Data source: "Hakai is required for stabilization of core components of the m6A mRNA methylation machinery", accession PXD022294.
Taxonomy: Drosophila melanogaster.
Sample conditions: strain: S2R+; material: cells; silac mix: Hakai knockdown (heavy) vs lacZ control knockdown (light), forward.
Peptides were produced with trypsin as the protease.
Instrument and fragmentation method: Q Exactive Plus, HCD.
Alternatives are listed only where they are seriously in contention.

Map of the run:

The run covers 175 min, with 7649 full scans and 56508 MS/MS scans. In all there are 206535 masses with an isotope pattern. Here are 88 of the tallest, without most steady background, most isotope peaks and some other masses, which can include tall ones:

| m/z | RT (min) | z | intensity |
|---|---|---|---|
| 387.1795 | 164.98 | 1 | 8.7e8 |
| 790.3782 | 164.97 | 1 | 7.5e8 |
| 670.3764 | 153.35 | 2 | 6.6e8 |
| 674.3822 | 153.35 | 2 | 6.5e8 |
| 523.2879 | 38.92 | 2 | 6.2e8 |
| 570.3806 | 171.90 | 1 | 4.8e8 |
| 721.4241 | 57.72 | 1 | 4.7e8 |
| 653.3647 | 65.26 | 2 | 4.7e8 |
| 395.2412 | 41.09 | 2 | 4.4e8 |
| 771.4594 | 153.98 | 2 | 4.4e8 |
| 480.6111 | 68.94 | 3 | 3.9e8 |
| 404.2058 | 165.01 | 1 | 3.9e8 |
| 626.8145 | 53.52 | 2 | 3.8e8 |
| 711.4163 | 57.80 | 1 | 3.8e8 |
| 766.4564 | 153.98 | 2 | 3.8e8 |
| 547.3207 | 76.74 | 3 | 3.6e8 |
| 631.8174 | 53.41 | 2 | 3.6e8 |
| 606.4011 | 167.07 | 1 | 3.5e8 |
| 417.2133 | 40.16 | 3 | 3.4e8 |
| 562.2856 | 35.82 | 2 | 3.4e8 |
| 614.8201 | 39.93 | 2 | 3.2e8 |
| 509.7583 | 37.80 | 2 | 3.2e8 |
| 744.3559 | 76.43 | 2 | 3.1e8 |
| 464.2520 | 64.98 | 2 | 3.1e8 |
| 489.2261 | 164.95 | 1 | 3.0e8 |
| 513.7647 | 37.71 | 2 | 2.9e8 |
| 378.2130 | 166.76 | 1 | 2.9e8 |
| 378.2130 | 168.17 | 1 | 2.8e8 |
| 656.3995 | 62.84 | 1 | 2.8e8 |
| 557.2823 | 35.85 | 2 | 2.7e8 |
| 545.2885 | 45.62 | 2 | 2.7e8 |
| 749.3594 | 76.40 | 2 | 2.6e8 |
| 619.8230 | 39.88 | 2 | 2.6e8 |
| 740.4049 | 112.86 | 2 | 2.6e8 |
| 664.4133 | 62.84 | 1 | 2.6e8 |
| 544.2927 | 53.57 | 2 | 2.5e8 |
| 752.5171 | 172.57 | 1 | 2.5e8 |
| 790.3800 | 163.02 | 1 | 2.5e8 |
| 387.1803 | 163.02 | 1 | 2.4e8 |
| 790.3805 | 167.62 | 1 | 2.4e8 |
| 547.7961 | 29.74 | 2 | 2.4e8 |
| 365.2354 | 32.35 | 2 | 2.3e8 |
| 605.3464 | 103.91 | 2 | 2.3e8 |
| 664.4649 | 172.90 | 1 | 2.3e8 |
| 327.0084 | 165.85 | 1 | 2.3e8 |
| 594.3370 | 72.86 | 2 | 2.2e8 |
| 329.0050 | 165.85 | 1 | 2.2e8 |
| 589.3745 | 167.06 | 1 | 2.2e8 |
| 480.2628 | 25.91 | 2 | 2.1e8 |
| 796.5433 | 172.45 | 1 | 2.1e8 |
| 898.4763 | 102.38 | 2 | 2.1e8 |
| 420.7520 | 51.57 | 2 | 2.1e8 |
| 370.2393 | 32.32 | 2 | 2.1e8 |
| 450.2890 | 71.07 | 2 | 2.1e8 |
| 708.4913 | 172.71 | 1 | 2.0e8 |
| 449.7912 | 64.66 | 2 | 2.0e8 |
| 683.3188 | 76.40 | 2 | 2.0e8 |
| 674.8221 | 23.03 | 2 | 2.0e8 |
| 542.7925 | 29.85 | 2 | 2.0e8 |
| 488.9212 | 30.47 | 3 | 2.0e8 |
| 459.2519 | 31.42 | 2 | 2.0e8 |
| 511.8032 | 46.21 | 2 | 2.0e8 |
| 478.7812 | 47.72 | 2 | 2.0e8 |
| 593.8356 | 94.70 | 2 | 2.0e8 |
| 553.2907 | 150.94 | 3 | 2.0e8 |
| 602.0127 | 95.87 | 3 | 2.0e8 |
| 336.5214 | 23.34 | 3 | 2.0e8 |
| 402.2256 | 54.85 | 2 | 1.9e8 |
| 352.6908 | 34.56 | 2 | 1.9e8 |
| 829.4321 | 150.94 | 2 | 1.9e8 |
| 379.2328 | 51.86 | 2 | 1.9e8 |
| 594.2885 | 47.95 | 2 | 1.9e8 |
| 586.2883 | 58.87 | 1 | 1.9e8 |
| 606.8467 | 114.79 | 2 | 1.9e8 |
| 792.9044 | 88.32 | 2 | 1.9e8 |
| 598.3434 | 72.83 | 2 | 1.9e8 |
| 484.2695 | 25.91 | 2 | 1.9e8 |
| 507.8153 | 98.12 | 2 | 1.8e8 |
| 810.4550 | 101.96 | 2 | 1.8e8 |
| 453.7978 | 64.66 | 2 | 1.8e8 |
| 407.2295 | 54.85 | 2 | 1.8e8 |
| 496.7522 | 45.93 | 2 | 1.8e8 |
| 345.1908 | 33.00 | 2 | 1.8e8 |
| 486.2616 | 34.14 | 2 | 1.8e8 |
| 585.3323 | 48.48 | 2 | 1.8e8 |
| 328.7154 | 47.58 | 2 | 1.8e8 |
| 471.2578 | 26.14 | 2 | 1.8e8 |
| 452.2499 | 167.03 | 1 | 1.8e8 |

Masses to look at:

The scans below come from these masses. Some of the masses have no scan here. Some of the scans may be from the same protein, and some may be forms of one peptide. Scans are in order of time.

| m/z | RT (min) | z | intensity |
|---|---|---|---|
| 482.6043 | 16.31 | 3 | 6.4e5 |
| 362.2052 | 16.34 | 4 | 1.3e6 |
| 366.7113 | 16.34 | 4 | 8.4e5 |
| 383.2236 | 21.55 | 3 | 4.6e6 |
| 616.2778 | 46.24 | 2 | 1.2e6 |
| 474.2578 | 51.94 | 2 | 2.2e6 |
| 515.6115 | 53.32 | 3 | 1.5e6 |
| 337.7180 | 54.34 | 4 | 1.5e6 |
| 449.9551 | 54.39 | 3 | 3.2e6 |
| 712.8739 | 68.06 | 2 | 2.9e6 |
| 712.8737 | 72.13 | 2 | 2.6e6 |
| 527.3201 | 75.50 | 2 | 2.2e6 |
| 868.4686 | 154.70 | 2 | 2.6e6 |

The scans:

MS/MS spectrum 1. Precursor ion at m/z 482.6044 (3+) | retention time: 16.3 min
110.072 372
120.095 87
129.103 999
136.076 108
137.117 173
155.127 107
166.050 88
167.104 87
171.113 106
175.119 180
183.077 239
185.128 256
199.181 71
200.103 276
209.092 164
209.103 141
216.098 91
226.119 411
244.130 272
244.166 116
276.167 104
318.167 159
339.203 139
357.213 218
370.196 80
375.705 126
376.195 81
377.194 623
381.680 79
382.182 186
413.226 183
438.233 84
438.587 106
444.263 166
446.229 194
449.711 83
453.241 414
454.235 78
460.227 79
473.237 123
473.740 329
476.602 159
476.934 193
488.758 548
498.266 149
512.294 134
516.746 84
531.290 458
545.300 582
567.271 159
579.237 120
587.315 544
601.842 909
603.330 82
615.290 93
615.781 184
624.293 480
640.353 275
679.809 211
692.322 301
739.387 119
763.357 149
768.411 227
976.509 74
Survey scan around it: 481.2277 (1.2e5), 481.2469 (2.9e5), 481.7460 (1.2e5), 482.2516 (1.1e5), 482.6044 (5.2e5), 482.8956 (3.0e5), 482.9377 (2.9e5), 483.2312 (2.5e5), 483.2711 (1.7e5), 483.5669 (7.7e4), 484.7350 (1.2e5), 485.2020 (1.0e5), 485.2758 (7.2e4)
Ranked matches:
  DKLIAHQQVHTR (99%)
From: Zinc finger protein piragua (prg, Q9VLK8)
Identified fragments: 175.12 [y1], 276.17 [y2], 413.23 [y3], 512.29 [y4], 640.35 [y5], 768.41 [y6], 453.24 [y7^2+], 976.51 [y8], 488.76 [y8^2+], 545.30 [y9^2+], 601.84 [y10^2+], 444.26 [y11^3+], 244.13 [b2], 357.21 [b3], 375.71 [y6-18^2+], 376.20 [y6-17^2+], 226.12 [b2-18], 339.20 [b3-18], 476.60 [p-18^3+], 476.93 [p-17^3+], 110.07 [H immonium]

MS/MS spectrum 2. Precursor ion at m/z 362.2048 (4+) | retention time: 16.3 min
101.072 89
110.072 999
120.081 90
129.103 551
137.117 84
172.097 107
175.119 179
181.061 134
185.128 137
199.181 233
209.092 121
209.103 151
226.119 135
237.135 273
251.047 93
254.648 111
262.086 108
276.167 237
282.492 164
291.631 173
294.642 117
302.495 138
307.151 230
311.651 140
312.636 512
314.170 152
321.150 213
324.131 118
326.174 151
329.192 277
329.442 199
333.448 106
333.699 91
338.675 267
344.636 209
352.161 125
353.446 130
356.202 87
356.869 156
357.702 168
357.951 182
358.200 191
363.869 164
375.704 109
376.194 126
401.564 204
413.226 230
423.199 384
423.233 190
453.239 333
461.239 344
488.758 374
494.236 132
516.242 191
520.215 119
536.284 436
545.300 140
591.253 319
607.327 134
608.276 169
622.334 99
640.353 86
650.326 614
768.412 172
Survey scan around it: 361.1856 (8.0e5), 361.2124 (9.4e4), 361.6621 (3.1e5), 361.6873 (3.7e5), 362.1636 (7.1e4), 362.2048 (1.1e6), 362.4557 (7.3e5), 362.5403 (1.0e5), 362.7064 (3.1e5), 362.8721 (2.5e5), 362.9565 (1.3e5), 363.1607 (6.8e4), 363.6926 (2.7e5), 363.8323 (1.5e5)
The same neutral mass as scan 1, in a different charge state and at about the same time. Recurring here: that scan's y1, y2, y3, y5, y6, y7^2+, y8^2+ and y9^2+.
Ranked matches:
  DKLIAHQQVHTR (99%)
From: Zinc finger protein piragua (prg, Q9VLK8)
Identified fragments: 175.12 [y1], 276.17 [y2], 413.23 [y3], 640.35 [y5], 768.41 [y6], 453.24 [y7^2+], 302.50 [y7^3+], 488.76 [y8^2+], 326.17 [y8^3+], 545.30 [y9^2+], 363.87 [y9^3+], 401.56 [y10^3+], 333.45 [y11^4+], 375.70 [y6-18^2+], 376.19 [y6-17^2+], 226.12 [b2-18], 357.70 [p-18^4+], 357.95 [p-17^4+], 101.07 [Q immonium], 110.07 [H immonium], 333.70 [y11^4+ iso1], 358.20 [p-17^4+ iso1]

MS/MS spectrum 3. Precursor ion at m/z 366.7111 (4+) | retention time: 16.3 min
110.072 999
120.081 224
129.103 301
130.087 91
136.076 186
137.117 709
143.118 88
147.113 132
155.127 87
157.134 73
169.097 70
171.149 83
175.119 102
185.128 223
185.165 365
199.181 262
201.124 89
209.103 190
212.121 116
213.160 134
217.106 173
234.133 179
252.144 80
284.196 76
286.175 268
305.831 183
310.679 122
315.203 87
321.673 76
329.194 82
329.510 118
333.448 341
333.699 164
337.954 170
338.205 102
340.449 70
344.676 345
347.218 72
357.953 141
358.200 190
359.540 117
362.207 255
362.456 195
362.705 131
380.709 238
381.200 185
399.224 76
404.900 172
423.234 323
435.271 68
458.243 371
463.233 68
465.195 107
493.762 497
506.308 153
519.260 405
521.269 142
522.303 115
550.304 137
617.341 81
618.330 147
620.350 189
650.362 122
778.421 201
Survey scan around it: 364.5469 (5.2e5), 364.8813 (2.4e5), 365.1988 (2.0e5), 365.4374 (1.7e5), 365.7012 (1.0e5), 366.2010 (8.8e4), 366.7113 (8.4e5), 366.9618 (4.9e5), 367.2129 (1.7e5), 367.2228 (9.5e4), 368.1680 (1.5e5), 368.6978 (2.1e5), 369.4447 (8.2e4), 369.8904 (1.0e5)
Ranked matches:
  DK(+8)LIAHQQVHTR(+10) (99%)
From: Zinc finger protein piragua (prg, Q9VLK8)
Identified fragments: 185.13 [y1], 286.18 [y2], 423.23 [y3], 212.12 [y3^2+], 522.30 [y4], 650.36 [y5], 778.42 [y6], 458.24 [y7^2+], 305.83 [y7^3+], 493.76 [y8^2+], 329.51 [y8^3+], 550.30 [y9^2+], 404.90 [y10^3+], 337.95 [y11^4+], 252.14 [b2], 380.71 [y6-18^2+], 381.20 [y6-17^2+], 234.13 [b2-18], 347.22 [b3-18], 399.22 [b7-17^2+], 362.21 [p-18^4+], 362.46 [p-17^4+], 209.10 [AH internal], 435.27 [LIAH internal], 110.07 [H immonium], 338.21 [y11^4+ iso1], 362.71 [p-17^4+ iso1]

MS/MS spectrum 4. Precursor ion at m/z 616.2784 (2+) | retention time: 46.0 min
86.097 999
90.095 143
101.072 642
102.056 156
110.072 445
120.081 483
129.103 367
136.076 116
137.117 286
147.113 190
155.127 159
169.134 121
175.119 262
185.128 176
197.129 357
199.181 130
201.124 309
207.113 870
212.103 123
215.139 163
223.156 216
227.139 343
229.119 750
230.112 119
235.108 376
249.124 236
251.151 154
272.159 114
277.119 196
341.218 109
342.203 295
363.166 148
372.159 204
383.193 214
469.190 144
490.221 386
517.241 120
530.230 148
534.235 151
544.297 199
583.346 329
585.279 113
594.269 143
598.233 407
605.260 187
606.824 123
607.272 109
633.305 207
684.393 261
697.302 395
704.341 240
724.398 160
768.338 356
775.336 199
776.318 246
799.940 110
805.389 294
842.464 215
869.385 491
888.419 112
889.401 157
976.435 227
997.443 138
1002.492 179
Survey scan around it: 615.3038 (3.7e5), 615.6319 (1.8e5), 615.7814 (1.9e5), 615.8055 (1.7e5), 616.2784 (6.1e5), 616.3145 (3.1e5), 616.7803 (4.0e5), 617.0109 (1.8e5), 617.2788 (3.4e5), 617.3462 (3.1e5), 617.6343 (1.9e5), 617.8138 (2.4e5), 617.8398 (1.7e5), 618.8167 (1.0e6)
Ranked matches:
  SFQTAVEM(ox)M(ox)R (99%)
From: Zinc finger protein piragua (prg, Q9VLK8)
Identified fragments: 175.12 [y1], 469.19 [y3], 598.23 [y4], 697.30 [y5], 768.34 [y6], 869.39 [y7], 997.44 [y8], 235.11 [b2], 363.17 [b3], 534.24 [y4-64], 633.31 [y5-64], 704.34 [y6-64], 805.39 [y7-64], 490.22 [y8-18^2+], 517.24 [b5-18], 207.11 [a2], 607.27 [p-18^2+], 272.16 [TAV internal], 101.07 [Q immonium], 102.06 [E immonium], 120.08 [F immonium]

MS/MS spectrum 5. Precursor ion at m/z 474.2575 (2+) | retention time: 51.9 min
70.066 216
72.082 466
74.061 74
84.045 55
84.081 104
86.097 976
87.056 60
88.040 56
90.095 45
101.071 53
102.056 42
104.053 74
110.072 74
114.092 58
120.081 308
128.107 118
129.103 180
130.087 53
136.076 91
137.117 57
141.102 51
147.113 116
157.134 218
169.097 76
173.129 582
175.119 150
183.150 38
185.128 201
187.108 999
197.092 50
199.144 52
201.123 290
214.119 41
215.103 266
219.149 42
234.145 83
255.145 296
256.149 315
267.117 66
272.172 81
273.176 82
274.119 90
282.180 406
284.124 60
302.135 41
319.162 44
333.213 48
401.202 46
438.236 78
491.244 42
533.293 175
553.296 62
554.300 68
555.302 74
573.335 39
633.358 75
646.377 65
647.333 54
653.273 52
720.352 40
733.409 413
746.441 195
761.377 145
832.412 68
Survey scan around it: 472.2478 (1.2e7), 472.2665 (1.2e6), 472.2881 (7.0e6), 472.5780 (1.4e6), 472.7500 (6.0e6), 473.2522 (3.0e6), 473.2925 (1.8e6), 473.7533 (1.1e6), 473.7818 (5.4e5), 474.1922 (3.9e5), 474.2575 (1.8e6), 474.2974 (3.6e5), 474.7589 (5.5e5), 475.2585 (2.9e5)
Ranked matches:
  DVSIAEVSK (99%)
From: Zinc finger protein piragua (prg, Q9VLK8)
Identified fragments: 147.11 [y1], 234.15 [y2], 333.21 [y3], 533.29 [y5], 646.38 [y6], 733.41 [y7], 215.10 [b2], 302.14 [b3], 129.10 [y1-18], 130.09 [y1-17], 197.09 [b2-18], 284.12 [b3-18], 88.04 [a1], 187.11 [a2], 157.13 [IA-28 internal], 173.13 [SI-28 internal], 185.13 [IA internal], 201.12 [SI internal], 401.20 [SIAE internal], 72.08 [V immonium], 84.05 [E-18 immonium], 84.08 [K-17 immonium], 86.10 [L/I immonium], 102.06 [E immonium]

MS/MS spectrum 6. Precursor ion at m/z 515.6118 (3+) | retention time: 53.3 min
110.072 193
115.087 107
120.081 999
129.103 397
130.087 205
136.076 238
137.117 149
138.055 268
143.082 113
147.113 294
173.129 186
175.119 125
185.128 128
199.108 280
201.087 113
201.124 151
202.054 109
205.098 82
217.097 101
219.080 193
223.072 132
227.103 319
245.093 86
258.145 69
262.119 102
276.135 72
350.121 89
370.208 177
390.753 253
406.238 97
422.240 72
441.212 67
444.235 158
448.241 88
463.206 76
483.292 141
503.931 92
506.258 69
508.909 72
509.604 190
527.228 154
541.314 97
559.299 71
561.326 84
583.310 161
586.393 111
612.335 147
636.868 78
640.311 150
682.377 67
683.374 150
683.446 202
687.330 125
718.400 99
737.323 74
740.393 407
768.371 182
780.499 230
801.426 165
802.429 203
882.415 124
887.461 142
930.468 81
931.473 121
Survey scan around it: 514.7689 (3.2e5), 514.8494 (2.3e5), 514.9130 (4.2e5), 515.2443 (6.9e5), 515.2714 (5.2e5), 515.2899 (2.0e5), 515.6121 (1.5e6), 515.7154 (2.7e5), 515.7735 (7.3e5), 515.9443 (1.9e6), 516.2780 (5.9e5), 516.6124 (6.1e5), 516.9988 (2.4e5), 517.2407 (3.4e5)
Ranked matches:
  AM(ox)MLSTNPPPITKK (98%)
From: IGF-II mRNA-binding protein, isoform K (Imp, Q0KHU2)
Identified fragments: 147.11 [y1], 586.39 [y5], 683.45 [y6], 780.50 [y7], 390.75 [y7^2+], 219.08 [b2], 350.12 [b3], 463.21 [b4], 129.10 [y1-18], 130.09 [y1-17], 509.60 [p-18^3+]

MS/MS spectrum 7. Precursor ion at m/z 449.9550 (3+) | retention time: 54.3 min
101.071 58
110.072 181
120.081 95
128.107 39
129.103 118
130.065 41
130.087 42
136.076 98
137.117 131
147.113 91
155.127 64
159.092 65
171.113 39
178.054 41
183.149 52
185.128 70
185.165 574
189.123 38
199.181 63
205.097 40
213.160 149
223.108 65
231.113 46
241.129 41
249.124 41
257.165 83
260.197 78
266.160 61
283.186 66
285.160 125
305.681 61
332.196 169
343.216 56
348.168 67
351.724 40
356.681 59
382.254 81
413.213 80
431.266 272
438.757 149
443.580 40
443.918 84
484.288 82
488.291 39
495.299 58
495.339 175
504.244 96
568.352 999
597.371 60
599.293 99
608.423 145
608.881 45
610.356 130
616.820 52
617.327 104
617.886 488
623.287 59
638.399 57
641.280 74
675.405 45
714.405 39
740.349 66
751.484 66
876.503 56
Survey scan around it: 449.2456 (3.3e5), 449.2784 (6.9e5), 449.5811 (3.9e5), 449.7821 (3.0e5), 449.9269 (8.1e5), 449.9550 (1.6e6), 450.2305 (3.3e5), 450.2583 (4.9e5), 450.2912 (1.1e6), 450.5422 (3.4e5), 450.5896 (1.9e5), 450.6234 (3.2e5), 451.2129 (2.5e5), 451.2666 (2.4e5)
Ranked matches:
  LVTRPALISHIK (99%)
From: Zinc finger protein piragua (prg, Q9VLK8)
Identified fragments: 147.11 [y1], 260.20 [y2], 484.29 [y4], 597.37 [y5], 568.35 [y10^2+], 617.89 [y11^2+], 213.16 [b2], 638.40 [b6], 751.48 [b7], 129.10 [y1-18], 130.09 [y1-17], 431.27 [y8-17^2+], 608.88 [y11-18^2+], 185.17 [a2], 185.13 [AL internal], 110.07 [H immonium]

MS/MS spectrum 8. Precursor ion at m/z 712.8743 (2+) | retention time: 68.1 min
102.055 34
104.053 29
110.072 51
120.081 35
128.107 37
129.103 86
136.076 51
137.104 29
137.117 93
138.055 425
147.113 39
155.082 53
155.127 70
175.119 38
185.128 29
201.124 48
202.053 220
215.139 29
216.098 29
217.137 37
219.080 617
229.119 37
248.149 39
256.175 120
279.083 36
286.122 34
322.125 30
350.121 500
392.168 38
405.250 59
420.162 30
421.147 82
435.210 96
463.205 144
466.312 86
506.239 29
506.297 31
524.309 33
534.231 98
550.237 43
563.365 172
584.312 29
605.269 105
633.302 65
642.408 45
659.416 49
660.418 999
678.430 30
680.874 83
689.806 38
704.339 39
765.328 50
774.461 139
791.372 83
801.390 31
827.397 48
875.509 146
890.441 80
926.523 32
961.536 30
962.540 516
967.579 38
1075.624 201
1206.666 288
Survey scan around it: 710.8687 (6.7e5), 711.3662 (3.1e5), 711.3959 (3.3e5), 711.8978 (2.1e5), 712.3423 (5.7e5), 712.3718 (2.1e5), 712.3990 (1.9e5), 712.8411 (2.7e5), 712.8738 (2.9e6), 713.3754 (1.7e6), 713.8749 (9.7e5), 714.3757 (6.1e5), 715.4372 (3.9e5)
Against scan 6, the neutral mass is about 120.08 Da lighter. Recurring here: that scan's b2, b3 and b4. Shifted by that mass: scan 6's y5 to 466.31 (y4 here), y6 to 563.37 (y5 here), y7 to 660.42 (y6 here).
Ranked matches:
  AM(ox)MLSTNPPPITK(+8) (99%)
From: IGF-II mRNA-binding protein, isoform K (Imp, Q0KHU2)
Identified fragments: 155.13 [y1], 256.18 [y2], 466.31 [y4], 563.37 [y5], 660.42 [y6], 774.46 [y7], 875.51 [y8], 962.54 [y9], 1075.62 [y10], 1206.67 [y11], 219.08 [b2], 350.12 [b3], 463.21 [b4], 550.24 [b5], 765.33 [b7], 137.12 [y1-18], 642.41 [y6-18], 155.08 [b2-64], 286.12 [b3-64], 322.13 [a3], 435.21 [a4], 680.87 [p-64^2+], 201.12 [LS internal], 215.14 [IT internal], 216.10 [TN internal], 279.08 [M(ox)M internal], 392.17 [M(ox)ML internal], 405.25 [PPPI internal], 506.30 [PPPIT internal], 104.05 [M immonium]

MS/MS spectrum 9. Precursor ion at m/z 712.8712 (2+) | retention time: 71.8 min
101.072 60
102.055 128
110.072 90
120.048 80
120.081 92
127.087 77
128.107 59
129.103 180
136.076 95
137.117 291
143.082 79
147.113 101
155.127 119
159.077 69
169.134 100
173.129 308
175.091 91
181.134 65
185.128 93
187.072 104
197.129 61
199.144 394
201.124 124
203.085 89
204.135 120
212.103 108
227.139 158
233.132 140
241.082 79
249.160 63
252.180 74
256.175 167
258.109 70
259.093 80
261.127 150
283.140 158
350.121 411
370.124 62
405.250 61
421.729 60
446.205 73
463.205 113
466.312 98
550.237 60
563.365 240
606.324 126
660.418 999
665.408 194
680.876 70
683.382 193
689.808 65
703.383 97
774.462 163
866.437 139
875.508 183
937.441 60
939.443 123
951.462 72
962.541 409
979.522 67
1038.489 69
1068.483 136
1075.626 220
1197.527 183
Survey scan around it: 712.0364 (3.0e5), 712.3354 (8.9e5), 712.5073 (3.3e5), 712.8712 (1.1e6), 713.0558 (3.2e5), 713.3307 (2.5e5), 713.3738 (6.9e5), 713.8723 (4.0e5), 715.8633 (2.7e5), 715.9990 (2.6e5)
Same precursor as scan 8, but 4 min later. A modification may sit on another residue here, which would move the fragments between the two sites. Recurring here: scan 8's y2, y4, y5, y6, y7, y8, y9 and y10.
Ranked matches:
  AMM(ox)LSTNPPPITK(+8) (98%)
From: IGF-II mRNA-binding protein, isoform K (Imp, Q0KHU2)
Identified fragments: 155.13 [y1], 256.18 [y2], 466.31 [y4], 563.37 [y5], 660.42 [y6], 774.46 [y7], 875.51 [y8], 962.54 [y9], 1075.63 [y10], 203.09 [b2], 350.12 [b3], 463.21 [b4], 550.24 [b5], 137.12 [y1-18], 175.09 [a2], 680.88 [p-64^2+], 405.25 [PPPI internal]

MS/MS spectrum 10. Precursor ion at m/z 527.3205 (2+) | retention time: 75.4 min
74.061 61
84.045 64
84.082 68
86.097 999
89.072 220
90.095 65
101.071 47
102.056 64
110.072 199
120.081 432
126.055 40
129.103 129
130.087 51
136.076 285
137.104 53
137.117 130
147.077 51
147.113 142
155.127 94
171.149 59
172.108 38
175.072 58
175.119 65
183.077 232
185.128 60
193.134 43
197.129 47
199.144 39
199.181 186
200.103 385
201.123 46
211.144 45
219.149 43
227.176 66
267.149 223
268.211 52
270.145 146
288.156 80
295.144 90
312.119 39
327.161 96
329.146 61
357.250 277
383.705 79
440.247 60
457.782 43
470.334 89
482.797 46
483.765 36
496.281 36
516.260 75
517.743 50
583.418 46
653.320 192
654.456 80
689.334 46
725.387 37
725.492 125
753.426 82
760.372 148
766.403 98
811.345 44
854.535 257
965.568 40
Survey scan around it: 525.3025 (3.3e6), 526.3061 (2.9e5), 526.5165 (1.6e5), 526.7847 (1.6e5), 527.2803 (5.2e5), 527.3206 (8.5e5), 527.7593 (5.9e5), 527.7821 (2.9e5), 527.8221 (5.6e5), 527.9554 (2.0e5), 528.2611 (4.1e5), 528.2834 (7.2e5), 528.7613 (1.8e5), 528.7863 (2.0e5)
Ranked matches:
  AQEAAILPLK (99%)
From: Zinc finger protein piragua (prg, Q9VLK8)
Identified fragments: 147.11 [y1], 357.25 [y3], 470.33 [y4], 583.42 [y5], 654.46 [y6], 725.49 [y7], 854.54 [y8], 200.10 [b2], 329.15 [b3], 129.10 [y1-18], 130.09 [y1-17], 965.57 [y9-17], 482.80 [y9-18^2+], 183.08 [b2-17], 312.12 [b3-17], 172.11 [a2], 84.05 [E-18 immonium], 84.08 [K-17 immonium], 86.10 [L/I immonium], 101.07 [Q immonium], 102.06 [E immonium]

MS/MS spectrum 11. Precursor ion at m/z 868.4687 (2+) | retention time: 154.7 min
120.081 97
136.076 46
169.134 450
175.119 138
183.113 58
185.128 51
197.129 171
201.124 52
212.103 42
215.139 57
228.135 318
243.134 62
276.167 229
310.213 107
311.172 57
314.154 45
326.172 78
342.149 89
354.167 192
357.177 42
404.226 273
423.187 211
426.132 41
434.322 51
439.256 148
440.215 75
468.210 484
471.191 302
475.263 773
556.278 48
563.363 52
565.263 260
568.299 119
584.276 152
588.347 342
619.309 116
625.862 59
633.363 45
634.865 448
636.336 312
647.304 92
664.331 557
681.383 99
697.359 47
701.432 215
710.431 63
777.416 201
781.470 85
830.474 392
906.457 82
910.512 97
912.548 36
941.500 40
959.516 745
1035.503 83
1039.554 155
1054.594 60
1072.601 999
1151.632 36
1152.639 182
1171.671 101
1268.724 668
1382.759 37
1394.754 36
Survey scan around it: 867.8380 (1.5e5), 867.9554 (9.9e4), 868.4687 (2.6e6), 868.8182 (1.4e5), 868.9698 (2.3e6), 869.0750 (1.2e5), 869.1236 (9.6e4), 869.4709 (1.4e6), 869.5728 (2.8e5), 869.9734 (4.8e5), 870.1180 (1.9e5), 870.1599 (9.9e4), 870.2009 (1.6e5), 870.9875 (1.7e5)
Ranked matches:
  C(nem)LEILEEAFELR(+10)K(+8) (90%)
From: Zinc finger protein piragua (prg, Q9VLK8)
Identified fragments: 434.32 [y3], 563.36 [y4], 710.43 [y5], 781.47 [y6], 910.51 [y7], 1039.55 [y8], 1152.64 [y9], 633.36 [y10^2+], 1394.75 [y11], 342.15 [b2], 471.19 [b3], 584.28 [b4], 697.36 [b5], 314.15 [a2], 556.28 [a4], 120.08 [F immonium]

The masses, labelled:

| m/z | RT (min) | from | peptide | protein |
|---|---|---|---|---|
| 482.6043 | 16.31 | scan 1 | DKLIAHQQVHTR | prg |
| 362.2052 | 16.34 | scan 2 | DKLIAHQQVHTR | prg |
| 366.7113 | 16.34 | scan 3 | DK(+8)LIAHQQVHTR(+10) | prg |
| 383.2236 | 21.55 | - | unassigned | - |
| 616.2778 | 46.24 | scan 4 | SFQTAVEM(ox)M(ox)R | prg |
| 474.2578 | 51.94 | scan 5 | DVSIAEVSK | prg |
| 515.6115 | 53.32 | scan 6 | AM(ox)MLSTNPPPITKK | Imp |
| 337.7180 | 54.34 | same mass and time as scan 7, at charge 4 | LVTRPALISHIK | prg |
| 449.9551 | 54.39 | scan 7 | LVTRPALISHIK | prg |
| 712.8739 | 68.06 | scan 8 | AM(ox)MLSTNPPPITK(+8) | Imp |
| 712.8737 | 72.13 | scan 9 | AMM(ox)LSTNPPPITK(+8) | Imp |
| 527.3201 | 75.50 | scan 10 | AQEAAILPLK | prg |
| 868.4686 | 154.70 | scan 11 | C(nem)LEILEEAFELR(+10)K(+8) | prg |

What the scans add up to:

- Scans 1, 2, 3, 4, 5, 7, 10 and 11: 6 peptides of Zinc finger protein piragua (prg, Q9VLK8). These scans cover residues 41-49, 70-82, 246-257, 330-339, 363-374 and 500-509 of its 558 residues.
- Scans 6, 8 and 9: 2 peptides of IGF-II mRNA-binding protein, isoform K (Imp, Q0KHU2). These scans cover residues 517-530 of its 631 residues.